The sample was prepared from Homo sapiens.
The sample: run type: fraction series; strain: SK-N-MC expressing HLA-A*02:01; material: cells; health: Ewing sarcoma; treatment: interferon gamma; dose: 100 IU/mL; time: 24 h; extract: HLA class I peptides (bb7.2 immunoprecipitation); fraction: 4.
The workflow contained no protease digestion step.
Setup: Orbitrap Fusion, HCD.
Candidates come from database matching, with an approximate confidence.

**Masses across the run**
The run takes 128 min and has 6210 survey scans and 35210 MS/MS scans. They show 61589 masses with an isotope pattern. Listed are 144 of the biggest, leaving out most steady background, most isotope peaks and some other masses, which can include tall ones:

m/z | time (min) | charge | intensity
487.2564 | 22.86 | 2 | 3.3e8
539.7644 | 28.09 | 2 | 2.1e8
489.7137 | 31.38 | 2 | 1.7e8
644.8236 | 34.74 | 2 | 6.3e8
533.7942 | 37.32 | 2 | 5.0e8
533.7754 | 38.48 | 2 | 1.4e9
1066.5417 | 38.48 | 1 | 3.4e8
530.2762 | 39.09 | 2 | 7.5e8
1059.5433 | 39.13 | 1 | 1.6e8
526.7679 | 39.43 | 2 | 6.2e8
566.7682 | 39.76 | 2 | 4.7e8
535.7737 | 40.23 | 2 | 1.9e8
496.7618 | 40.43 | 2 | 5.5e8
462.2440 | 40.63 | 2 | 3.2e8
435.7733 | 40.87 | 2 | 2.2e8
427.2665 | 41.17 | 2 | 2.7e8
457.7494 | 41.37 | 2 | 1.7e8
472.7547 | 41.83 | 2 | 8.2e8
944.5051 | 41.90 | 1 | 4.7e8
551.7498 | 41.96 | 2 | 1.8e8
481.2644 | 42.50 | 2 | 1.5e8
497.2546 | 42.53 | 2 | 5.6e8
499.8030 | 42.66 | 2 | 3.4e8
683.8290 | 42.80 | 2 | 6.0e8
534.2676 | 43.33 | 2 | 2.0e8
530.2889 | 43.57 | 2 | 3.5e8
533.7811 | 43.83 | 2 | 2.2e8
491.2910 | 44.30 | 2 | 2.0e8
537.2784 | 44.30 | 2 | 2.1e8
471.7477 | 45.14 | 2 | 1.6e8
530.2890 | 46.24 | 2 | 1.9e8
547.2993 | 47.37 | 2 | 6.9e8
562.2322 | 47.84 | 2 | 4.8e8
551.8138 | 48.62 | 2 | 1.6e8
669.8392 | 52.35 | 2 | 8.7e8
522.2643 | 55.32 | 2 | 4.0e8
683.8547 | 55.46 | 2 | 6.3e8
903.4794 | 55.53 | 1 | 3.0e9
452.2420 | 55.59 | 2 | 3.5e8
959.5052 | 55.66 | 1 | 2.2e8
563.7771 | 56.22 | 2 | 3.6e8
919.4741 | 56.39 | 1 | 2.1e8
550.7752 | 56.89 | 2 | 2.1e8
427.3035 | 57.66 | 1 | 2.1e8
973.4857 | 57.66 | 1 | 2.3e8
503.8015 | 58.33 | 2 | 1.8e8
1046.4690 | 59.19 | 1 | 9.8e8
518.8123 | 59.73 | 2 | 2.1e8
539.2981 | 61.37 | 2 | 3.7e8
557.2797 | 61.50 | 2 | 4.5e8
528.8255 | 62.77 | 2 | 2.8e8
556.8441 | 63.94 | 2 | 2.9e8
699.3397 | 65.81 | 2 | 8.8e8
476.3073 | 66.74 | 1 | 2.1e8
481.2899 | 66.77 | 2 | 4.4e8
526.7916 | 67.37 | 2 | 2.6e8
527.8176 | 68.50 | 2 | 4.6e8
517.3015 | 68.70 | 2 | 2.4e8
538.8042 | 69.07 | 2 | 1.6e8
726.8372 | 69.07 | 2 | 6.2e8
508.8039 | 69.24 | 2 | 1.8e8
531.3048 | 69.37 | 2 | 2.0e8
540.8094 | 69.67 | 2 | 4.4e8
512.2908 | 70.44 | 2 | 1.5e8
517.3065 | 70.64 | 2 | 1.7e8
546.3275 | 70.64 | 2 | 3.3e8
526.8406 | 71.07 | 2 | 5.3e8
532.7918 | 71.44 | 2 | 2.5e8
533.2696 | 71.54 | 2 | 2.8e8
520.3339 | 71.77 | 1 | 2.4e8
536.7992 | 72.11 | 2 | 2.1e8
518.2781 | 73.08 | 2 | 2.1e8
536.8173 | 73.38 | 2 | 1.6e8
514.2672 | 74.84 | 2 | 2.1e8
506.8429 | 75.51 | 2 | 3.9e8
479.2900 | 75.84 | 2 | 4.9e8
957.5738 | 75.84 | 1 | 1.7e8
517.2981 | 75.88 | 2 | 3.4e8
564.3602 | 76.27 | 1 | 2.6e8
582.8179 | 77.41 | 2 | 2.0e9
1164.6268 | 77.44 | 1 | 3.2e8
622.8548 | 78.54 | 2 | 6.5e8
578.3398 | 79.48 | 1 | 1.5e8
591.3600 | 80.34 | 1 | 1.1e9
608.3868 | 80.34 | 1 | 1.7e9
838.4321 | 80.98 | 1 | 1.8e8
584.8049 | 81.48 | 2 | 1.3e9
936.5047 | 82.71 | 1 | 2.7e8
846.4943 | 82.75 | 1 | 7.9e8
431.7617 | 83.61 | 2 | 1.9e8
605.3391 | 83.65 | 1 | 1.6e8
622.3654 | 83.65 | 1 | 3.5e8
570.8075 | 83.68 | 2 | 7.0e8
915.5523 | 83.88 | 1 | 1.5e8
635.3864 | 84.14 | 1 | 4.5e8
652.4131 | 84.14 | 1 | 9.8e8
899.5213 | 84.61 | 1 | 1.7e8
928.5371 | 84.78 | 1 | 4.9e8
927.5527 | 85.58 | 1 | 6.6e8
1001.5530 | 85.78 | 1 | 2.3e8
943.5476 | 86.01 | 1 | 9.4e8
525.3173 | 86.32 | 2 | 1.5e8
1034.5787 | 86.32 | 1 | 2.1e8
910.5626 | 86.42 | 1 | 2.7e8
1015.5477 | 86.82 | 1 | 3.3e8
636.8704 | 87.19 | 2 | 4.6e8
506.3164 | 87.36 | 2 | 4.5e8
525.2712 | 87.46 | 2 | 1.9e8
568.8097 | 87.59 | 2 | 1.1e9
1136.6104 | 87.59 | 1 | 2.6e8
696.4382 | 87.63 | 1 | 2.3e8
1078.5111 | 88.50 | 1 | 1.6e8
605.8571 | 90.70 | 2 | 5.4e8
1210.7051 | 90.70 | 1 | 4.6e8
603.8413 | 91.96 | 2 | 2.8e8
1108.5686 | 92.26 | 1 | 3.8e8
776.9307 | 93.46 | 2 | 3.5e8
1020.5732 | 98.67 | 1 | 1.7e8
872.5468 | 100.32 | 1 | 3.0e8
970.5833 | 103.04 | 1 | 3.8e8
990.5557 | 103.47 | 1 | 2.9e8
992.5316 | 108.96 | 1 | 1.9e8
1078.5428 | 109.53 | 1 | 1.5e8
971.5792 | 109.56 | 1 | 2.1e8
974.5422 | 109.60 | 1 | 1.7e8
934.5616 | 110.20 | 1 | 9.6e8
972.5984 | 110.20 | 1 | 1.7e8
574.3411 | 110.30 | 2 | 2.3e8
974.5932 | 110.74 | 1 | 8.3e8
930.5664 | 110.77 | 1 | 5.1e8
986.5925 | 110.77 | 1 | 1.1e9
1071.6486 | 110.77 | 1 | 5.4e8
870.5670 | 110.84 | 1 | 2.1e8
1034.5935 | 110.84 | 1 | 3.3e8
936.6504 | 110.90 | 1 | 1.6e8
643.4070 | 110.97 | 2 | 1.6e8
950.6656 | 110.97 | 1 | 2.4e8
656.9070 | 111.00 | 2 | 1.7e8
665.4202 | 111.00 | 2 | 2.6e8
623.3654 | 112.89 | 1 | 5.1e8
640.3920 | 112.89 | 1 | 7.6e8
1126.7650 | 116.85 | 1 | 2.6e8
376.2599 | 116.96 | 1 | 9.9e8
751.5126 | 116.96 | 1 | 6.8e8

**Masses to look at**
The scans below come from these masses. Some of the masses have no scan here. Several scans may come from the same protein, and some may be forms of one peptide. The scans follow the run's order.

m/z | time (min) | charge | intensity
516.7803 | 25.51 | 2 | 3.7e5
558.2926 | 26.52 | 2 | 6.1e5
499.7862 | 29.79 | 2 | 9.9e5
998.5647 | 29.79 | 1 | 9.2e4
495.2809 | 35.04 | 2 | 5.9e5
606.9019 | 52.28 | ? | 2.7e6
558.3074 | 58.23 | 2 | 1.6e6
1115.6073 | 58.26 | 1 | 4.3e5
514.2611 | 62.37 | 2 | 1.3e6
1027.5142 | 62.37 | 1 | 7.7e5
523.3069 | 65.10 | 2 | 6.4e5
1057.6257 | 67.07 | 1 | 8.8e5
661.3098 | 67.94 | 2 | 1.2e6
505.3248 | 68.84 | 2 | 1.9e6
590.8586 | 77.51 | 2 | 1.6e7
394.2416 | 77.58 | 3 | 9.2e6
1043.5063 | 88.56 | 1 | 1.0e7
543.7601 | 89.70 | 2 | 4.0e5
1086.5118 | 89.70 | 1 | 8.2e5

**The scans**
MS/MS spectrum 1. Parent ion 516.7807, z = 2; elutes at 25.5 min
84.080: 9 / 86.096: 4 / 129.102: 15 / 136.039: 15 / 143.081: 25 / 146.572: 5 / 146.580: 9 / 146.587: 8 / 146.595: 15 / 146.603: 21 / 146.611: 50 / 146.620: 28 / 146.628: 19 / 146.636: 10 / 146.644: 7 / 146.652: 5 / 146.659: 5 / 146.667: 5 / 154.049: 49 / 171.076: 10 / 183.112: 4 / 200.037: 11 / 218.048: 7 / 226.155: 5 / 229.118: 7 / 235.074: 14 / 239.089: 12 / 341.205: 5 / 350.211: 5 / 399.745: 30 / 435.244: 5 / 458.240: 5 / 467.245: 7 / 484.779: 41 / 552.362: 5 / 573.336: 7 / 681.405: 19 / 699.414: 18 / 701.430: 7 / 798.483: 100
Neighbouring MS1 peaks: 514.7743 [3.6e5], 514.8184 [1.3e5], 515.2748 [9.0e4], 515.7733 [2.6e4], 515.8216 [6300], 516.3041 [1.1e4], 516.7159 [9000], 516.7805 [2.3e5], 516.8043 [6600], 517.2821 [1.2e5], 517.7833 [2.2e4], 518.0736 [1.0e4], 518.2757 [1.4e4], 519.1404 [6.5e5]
Proposed peptide: SM[+15.9949]PKRGLEV
Match probability: 90%
From: Coronin-1B (CORO1B, Q9BR76)
Identified fragments: 798.483 (y7); 484.779 (precursor-CH4SO²⁺); 399.745 (y7²⁺); 681.405 (internal PKRGLE); 235.074 (b2); 171.076 (b2-CH4SO); 84.080 (imm(K-NH3)); 229.118 (y2-H2O); 701.430 (y6); 573.336 (y5); 458.240 (b8²⁺); 552.362 (internal PKRGL); 86.096 (imm(L/I))

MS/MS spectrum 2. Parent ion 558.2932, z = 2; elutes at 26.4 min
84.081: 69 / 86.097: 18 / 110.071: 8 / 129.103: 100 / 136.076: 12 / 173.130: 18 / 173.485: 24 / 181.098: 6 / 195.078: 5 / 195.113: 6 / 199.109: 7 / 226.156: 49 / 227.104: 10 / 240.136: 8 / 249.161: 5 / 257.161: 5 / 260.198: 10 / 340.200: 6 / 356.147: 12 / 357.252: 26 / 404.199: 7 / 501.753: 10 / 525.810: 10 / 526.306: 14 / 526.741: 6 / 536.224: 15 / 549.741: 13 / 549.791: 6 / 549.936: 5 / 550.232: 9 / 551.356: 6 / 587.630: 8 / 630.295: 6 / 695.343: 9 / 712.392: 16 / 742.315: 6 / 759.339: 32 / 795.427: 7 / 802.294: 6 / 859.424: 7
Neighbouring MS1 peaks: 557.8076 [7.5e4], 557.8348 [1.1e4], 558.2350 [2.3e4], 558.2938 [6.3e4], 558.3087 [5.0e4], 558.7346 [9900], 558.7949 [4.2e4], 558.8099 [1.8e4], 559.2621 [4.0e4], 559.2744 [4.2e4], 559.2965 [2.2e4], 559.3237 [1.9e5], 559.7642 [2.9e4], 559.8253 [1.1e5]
Proposed peptide: KQM[+15.9949]PEEPKL
Match probability: 99%
From: SEC23-interacting protein (SEC23IP, Q9Y6Y8)
Identified fragments: 84.081 (imm(K-NH3)); 759.339 (b6); 357.252 (y3); 86.097 (imm(L/I)); 712.392 (y6); 356.147 (internal PEE); 260.198 (y2); 695.343 (b6-CH4SO); 240.136 (b2-NH3); 404.199 (b3); 795.427 (y7-CH4SO); 859.424 (y7); 340.200 (b3-CH4SO); 742.315 (b6-NH3); 630.295 (b5); 257.161 (b2)

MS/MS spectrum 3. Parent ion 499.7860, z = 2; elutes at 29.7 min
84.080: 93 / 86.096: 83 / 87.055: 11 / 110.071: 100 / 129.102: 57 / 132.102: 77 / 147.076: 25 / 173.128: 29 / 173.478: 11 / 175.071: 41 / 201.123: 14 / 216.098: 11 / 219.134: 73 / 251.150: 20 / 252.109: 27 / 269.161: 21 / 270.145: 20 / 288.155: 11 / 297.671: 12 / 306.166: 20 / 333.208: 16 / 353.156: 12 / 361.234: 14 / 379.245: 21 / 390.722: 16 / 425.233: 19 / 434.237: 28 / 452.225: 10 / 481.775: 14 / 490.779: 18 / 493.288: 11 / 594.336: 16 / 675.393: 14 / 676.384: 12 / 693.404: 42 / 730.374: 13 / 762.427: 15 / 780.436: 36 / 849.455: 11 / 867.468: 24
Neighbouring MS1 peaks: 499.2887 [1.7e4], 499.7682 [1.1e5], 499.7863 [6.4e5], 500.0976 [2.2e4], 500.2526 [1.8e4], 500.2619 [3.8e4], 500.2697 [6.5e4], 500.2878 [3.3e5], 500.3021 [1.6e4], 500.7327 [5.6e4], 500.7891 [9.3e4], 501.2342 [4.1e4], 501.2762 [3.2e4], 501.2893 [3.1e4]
Proposed peptide: KLHNTVSSL
Match probability: 99%
From: Histone-lysine N-methyltransferase ASH1L (ASH1L, Q9NR48)
Identified fragments: 110.071 (imm(H)); 84.080 (imm(K-NH3)); 86.096 (imm(L/I)); 132.102 (y1); 219.134 (y2); 693.404 (b6); 175.071 (internal SS); 780.436 (b7); 434.237 (b8²⁺); 252.109 (internal HN); 147.076 (internal SS-CO); 867.468 (b8); 379.245 (b3); 306.166 (y3); 251.150 (internal LH); 425.233 (b8-H2O²⁺); 490.779 (precursor-H2O²⁺); 594.336 (b5); 390.722 (b7²⁺); 762.427 (b7-H2O); 201.123 (y2-H2O); 675.393 (b6-H2O); 361.234 (b3-H2O); 297.671 (b5²⁺); 676.384 (b6-NH3); 353.156 (internal HNT); 849.455 (b8-H2O); 493.288 (b4); 216.098 (internal NT); 288.155 (y3-H2O); 87.055 (imm(N)); 452.225 (internal HNTV)

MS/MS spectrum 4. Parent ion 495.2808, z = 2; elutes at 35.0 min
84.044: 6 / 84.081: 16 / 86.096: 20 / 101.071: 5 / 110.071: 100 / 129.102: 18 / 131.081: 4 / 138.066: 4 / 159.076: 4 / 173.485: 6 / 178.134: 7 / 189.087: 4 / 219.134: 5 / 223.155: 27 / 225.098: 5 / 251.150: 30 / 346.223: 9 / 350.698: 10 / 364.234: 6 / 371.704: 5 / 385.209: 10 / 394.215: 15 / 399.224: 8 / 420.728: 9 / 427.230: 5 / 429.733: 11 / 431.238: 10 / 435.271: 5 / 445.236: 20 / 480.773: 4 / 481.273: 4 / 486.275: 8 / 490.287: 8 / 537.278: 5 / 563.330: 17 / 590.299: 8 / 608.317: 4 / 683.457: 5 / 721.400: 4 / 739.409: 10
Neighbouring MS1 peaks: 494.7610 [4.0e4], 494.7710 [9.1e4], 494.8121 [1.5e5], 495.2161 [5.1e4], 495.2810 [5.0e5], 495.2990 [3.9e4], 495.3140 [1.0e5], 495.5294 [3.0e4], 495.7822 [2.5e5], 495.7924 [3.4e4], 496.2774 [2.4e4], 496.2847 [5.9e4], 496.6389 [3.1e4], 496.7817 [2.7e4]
Proposed peptide: HLIAQHSAI
Match probability: 99%
From: COP9 signalosome complex subunit 6 (COPS6, Q7L5N1)
Identified fragments: 110.071 (imm(H)); 251.150 (b2); 223.155 (a2); 86.096 (imm(L/I)); 563.330 (b5); 394.215 (b7²⁺); 429.733 (b8²⁺); 739.409 (y7); 385.209 (b7-H2O²⁺); 350.698 (b6²⁺); 420.728 (b8-H2O²⁺); 346.223 (b3-H2O); 486.275 (precursor-H2O²⁺); 84.044 (imm(Q-NH3)); 364.234 (b3); 225.098 (internal HS); 435.271 (b4); 427.230 (y4); 101.071 (imm(Q)); 537.278 (y5-H2O); 608.317 (y6-H2O); 721.400 (y7-H2O); 131.081 (internal SA-CO); 159.076 (internal SA)

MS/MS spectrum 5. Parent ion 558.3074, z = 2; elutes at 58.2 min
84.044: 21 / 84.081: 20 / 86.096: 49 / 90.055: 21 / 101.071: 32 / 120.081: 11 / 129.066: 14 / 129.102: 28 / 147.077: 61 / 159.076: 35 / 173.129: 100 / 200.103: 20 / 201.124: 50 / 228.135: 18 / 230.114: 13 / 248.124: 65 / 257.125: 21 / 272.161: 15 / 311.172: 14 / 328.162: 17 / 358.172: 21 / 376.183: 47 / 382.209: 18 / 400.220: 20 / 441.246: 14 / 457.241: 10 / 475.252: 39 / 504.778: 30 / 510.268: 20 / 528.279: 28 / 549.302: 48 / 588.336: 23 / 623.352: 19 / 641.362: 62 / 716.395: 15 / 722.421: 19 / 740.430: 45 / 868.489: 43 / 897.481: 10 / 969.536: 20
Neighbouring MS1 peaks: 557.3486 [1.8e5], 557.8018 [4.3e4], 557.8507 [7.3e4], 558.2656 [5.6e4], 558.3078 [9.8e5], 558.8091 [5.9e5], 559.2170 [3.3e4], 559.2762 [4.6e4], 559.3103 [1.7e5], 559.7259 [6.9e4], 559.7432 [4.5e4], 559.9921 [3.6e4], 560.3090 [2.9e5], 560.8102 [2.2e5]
Proposed peptide: SLAGAQIVQTGA
Match probability: 99%
From: Nuclear transcription factor Y subunit alpha (NFYA, P23511)
Identified fragments: 173.129 (a2); 248.124 (y3); 641.362 (b7); 147.077 (y2); 201.124 (b2); 86.096 (imm(L/I)); 549.302 (precursor-H2O²⁺); 376.183 (y4); 740.430 (b8); 868.489 (b9); 475.252 (y5); 159.076 (internal TG); 101.071 (imm(Q)); 528.279 (b6); 588.336 (y6); 358.172 (y4-H2O); 257.125 (internal GAQ); 90.055 (y1); 84.044 (imm(Q-NH3)); 200.103 (internal AQ); 400.220 (b5); 510.268 (b6-H2O); 969.536 (b10); 722.421 (b8-H2O); 623.352 (b7-H2O); 382.209 (b5-H2O); 228.135 (internal VQ); 328.162 (internal AGAQ); 272.161 (b3); 716.395 (y7); 129.066 (y2-H2O); 311.172 (b4-H2O); 230.114 (y3-H2O); 897.481 (y10-H2O); 457.241 (y5-H2O)

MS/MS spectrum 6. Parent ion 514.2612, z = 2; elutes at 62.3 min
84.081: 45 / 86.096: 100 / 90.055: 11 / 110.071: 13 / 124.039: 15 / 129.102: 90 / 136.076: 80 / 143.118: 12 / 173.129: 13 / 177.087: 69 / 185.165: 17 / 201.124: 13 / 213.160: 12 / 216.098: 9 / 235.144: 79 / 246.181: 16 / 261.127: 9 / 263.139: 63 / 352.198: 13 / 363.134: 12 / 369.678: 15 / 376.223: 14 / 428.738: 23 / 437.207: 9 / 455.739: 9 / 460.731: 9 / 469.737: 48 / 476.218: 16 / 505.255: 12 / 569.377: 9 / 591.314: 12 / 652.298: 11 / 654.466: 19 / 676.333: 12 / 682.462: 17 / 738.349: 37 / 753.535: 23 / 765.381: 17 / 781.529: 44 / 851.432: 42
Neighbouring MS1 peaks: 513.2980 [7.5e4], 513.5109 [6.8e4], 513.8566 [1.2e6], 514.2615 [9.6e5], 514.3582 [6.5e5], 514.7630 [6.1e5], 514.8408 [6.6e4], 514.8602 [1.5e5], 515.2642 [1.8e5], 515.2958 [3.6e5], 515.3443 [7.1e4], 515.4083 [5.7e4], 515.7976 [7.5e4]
Proposed peptide: YVISQM[+15.9949]LSA
Match probability: 99%
From: Protein transport protein Sec61 subunit alpha isoform 1 (SEC61A1, P61619)
Identified fragments: 86.096 (imm(L/I)); 136.076 (imm(Y)); 235.144 (a2); 177.087 (y2); 263.139 (b2); 851.432 (b7); 738.349 (b6); 765.381 (y7); 185.165 (internal VI-CO); 476.218 (internal ISQM[+15.9949]); 376.223 (b3); 201.124 (internal IS); 173.129 (internal IS-CO); 591.314 (b5); 505.255 (precursor-H2O²⁺); 363.134 (internal SQM[+15.9949]); 213.160 (internal VI); 652.298 (y6); 90.055 (y1); 437.207 (y4); 261.127 (internal M[+15.9949]L); 216.098 (internal SQ)

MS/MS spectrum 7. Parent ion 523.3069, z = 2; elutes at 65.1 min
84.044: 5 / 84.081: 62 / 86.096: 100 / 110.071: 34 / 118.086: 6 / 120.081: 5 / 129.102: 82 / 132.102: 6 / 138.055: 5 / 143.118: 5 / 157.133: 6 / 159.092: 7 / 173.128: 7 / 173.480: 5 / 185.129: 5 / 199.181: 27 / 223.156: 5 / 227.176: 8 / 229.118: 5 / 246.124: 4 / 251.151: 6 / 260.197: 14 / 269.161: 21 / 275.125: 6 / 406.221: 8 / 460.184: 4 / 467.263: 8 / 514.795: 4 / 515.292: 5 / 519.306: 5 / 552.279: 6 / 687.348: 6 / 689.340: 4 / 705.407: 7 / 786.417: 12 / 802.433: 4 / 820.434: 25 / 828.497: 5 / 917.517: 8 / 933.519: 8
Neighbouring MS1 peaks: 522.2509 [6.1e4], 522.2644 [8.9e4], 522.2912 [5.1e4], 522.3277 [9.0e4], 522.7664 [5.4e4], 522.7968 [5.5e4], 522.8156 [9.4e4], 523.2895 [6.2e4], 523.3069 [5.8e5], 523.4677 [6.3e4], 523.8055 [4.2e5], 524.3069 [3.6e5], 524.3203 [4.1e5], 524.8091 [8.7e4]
Proposed peptide: KSWADVVKL
Match probability: 98%
From: Proliferation marker protein Ki-67 (MKI67, P46013)
Identified fragments: 86.096 (imm(L/I)); 84.081 (imm(K-NH3)); 260.197 (y2); 786.417 (b7); 917.517 (y8); 159.092 (imm(W)); 132.102 (y1); 687.348 (b6); 515.292 (precursor-NH3²⁺ M+1); 514.795 (precursor-NH3²⁺); 460.184 (internal SWAD)
Probable co-eluting peptide: ILDSVLHHL (2+), giving 227.176 (b2); 269.161 (y2); 406.221 (y3); 519.306 (y4); 705.407 (y6); 820.434 (y7); 933.519 (y8)

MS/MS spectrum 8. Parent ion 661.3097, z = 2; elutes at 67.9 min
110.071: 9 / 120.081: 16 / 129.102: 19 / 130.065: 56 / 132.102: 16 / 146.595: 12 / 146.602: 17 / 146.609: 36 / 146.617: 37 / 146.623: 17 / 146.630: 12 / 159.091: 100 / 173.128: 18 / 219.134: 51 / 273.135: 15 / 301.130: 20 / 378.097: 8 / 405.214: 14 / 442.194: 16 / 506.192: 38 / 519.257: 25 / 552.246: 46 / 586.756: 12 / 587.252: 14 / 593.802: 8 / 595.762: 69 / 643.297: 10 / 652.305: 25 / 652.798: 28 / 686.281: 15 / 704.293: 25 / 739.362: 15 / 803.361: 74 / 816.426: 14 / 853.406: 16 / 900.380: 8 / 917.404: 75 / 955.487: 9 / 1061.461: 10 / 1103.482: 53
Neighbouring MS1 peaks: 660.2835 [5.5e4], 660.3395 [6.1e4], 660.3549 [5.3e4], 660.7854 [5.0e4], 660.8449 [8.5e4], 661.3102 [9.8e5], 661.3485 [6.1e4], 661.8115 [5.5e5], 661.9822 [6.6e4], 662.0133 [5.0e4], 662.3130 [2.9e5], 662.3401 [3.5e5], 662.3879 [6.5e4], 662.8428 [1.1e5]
Proposed peptide: KM[+15.9949]DDPTVNWSI
Match probability: 99%
From: Eukaryotic peptide chain release factor GTP-binding subunit ERF3B (GSPT2, Q8IYD1)
Identified fragments: 159.091 (imm(W)); 917.404 (b8); 803.361 (b7); 595.762 (b10²⁺); 1103.482 (b9); 219.134 (y2); 552.246 (b9²⁺); 506.192 (b4); 652.798 (precursor-NH3²⁺); 519.257 (y4); 704.293 (b6); 652.305 (precursor-H2O²⁺); 301.130 (internal NW); 132.102 (y1); 442.194 (b4-CH4SO); 853.406 (b8-CH4SO); 273.135 (internal NW-CO); 739.362 (b7-CH4SO); 686.281 (b6-H2O); 816.426 (y7); 405.214 (y3); 587.252 (b10-NH3²⁺); 586.756 (b10-H2O²⁺); 900.380 (b8-NH3); 378.097 (internal M[+15.9949]DD)

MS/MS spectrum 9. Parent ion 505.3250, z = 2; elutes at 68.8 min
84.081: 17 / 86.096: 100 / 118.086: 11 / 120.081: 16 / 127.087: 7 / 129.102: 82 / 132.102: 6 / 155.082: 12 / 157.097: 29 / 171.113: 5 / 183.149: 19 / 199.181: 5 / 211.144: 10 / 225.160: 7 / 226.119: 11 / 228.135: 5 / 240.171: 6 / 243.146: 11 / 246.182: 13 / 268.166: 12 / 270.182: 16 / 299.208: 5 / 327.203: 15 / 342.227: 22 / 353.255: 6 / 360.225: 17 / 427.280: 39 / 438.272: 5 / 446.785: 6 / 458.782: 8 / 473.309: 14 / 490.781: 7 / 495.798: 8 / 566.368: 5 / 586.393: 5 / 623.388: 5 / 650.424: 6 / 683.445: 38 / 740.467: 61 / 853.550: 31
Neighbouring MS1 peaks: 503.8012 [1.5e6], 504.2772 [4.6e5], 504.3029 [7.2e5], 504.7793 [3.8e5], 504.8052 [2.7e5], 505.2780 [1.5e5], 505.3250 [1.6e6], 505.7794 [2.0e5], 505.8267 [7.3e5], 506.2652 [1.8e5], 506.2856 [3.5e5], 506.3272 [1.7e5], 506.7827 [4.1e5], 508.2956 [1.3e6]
Proposed peptide: GVLGPIINKV
Match probability: 99%
From: Ras GTPase-activating protein 4 (RASA4, O43374) (or a close relative)
Identified fragments: 86.096 (imm(L/I)); 129.102 (a2); 740.467 (y7); 427.280 (y8²⁺); 683.445 (y6); 853.550 (y8); 157.097 (b2); 342.227 (y6²⁺); 183.149 (internal PI-CO); 84.081 (imm(K-NH3)); 360.225 (y3); 270.182 (b3); 327.203 (b4); 473.309 (y4); 246.182 (y2); 268.166 (internal LGP); 155.082 (internal GP); 118.086 (y1); 243.146 (internal NK); 211.144 (internal PI); 127.087 (internal GP-CO); 446.785 (b9²⁺); 650.424 (b7); 299.208 (a4); 228.135 (internal IN); 171.113 (internal LG); 586.393 (y5); 566.368 (internal PIINK); 438.272 (b9-NH3²⁺)

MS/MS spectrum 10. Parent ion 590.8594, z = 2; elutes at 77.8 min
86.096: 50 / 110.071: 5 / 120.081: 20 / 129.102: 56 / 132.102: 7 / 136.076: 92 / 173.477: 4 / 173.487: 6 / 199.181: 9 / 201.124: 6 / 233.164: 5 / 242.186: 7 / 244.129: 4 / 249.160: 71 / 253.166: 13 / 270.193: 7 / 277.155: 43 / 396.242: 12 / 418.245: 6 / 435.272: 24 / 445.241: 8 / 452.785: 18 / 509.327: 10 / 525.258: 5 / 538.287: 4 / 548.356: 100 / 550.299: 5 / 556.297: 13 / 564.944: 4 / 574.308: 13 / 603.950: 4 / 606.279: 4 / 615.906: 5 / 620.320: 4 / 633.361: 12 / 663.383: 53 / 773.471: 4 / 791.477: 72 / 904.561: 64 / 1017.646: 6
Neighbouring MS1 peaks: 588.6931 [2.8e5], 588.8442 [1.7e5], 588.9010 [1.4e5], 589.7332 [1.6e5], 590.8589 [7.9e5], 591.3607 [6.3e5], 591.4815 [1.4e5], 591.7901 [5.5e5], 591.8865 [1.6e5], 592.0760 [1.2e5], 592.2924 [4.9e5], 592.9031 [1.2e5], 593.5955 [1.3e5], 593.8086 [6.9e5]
Proposed peptide: YLIKDIRFL
Match probability: 99%
From: Pescadillo homolog (PES1, O00541)
Identified fragments: 548.356 (y4); 136.076 (imm(Y)); 791.477 (y6); 249.160 (a2); 904.561 (y7); 663.383 (y5); 86.096 (imm(L/I)); 277.155 (b2); 435.272 (y3); 120.081 (imm(F)); 452.785 (y7²⁺); 396.242 (y6²⁺); 633.361 (b5); 509.327 (y8²⁺); 242.186 (internal IK); 270.193 (internal IR); 132.102 (y1); 1017.646 (y8); 418.245 (y3-NH3); 244.129 (internal KD); 773.471 (y6-H2O)

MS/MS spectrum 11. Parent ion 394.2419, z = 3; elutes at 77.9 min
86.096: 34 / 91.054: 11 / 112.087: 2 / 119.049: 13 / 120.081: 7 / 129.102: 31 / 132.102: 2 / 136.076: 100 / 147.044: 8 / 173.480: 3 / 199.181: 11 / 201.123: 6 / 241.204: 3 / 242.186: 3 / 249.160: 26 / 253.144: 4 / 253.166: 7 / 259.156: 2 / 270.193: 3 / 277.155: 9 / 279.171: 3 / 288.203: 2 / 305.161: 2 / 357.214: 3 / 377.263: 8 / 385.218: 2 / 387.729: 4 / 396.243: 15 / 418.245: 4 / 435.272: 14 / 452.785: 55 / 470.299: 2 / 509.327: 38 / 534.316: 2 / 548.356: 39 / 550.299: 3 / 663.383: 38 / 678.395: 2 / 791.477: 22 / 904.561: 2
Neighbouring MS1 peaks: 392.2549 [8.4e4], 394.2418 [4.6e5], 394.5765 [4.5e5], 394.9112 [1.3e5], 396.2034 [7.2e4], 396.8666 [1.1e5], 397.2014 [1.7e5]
The same neutral mass as scan 10, at another charge and at about the same time. Recurring here: scan 10's y3, y4, y5, y6, y6²⁺, y7, y7²⁺ and y8²⁺.
Proposed peptide: YLIKDIRFL
Match probability: 99%
From: Pescadillo homolog (PES1, O00541)
Identified fragments: 136.076 (imm(Y)); 452.785 (y7²⁺); 548.356 (y4); 509.327 (y8²⁺); 663.383 (y5); 86.096 (imm(L/I)); 249.160 (a2); 791.477 (y6); 396.243 (y6²⁺); 435.272 (y3); 277.155 (b2); 120.081 (imm(F)); 387.729 (y6-NH3²⁺); 418.245 (y3-NH3); 270.193 (internal IR); 279.171 (y2); 357.214 (internal IKD); 242.186 (internal IK); 132.102 (y1); 904.561 (y7); 112.087 (imm(R-NH3)); 385.218 (internal DIR); 470.299 (internal LIKD)

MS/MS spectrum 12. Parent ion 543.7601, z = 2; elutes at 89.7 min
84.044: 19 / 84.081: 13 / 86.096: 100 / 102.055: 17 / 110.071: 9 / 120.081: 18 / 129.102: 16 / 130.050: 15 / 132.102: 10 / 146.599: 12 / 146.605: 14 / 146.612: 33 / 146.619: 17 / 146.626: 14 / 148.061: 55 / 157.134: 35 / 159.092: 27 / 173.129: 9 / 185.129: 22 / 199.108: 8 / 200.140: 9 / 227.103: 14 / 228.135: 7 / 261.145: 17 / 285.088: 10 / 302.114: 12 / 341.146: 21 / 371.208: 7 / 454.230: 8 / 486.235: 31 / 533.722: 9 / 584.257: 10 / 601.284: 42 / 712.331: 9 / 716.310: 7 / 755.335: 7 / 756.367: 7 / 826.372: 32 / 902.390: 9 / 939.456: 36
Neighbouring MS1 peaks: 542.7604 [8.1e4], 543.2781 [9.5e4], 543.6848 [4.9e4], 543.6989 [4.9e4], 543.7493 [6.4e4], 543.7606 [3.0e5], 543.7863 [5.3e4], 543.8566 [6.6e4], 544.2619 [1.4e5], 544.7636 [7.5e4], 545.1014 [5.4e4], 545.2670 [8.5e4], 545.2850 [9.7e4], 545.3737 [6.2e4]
Proposed peptide: ALWDPENLE
Match probability: 99%
From: Coronin-1B (CORO1B, Q9BR76)
Identified fragments: 86.096 (imm(L/I)); 148.061 (y1); 601.284 (y5); 939.456 (b8); 157.134 (a2); 826.372 (b7); 486.235 (b4); 159.092 (imm(W)); 185.129 (b2); 341.146 (internal PEN); 84.044 (imm(E-H2O)); 261.145 (y2); 102.055 (imm(E)); 130.050 (y1-H2O); 227.103 (internal PE); 302.114 (internal WD); 584.257 (y5-NH3); 200.140 (internal NL-CO); 712.331 (b6); 902.390 (y7); 454.230 (internal PENL); 199.108 (internal PE-CO); 371.208 (b3); 716.310 (y6); 228.135 (internal NL)

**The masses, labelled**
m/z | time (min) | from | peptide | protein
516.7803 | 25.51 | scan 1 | SM[+15.9949]PKRGLEV | CORO1B
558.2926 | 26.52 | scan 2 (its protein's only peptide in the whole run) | KQM[+15.9949]PEEPKL | SEC23IP (rests on one peptide)
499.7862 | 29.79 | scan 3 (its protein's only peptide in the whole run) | KLHNTVSSL | ASH1L (rests on one peptide)
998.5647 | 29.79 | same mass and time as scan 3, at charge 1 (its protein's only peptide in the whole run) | KLHNTVSSL | ASH1L (rests on one peptide)
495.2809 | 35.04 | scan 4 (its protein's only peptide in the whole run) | HLIAQHSAI | COPS6 (rests on one peptide)
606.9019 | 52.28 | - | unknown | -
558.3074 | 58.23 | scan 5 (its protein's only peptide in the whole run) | SLAGAQIVQTGA | NFYA (rests on one peptide)
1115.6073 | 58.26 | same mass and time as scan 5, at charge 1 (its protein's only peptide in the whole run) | SLAGAQIVQTGA | NFYA (rests on one peptide)
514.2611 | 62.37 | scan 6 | YVISQM[+15.9949]LSA | SEC61A1
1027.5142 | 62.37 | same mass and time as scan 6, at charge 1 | YVISQM[+15.9949]LSA | SEC61A1
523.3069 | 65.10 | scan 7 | KSWADVVKL | MKI67
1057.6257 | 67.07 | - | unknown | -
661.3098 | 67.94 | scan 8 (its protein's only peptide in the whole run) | KM[+15.9949]DDPTVNWSI | GSPT2 (rests on one peptide)
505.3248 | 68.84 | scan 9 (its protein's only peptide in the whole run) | GVLGPIINKV | RASA4 (or a close relative) (rests on one peptide)
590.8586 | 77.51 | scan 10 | YLIKDIRFL | PES1
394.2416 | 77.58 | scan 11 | YLIKDIRFL | PES1
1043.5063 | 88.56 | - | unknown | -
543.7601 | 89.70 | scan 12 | ALWDPENLE | CORO1B
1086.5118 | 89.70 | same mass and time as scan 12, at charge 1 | ALWDPENLE | CORO1B

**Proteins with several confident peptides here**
- Scans 1 and 12: 2 peptides of Coronin-1B (CORO1B, Q9BR76). These scans cover residues 248-256 and 321-329 of its 489 residues.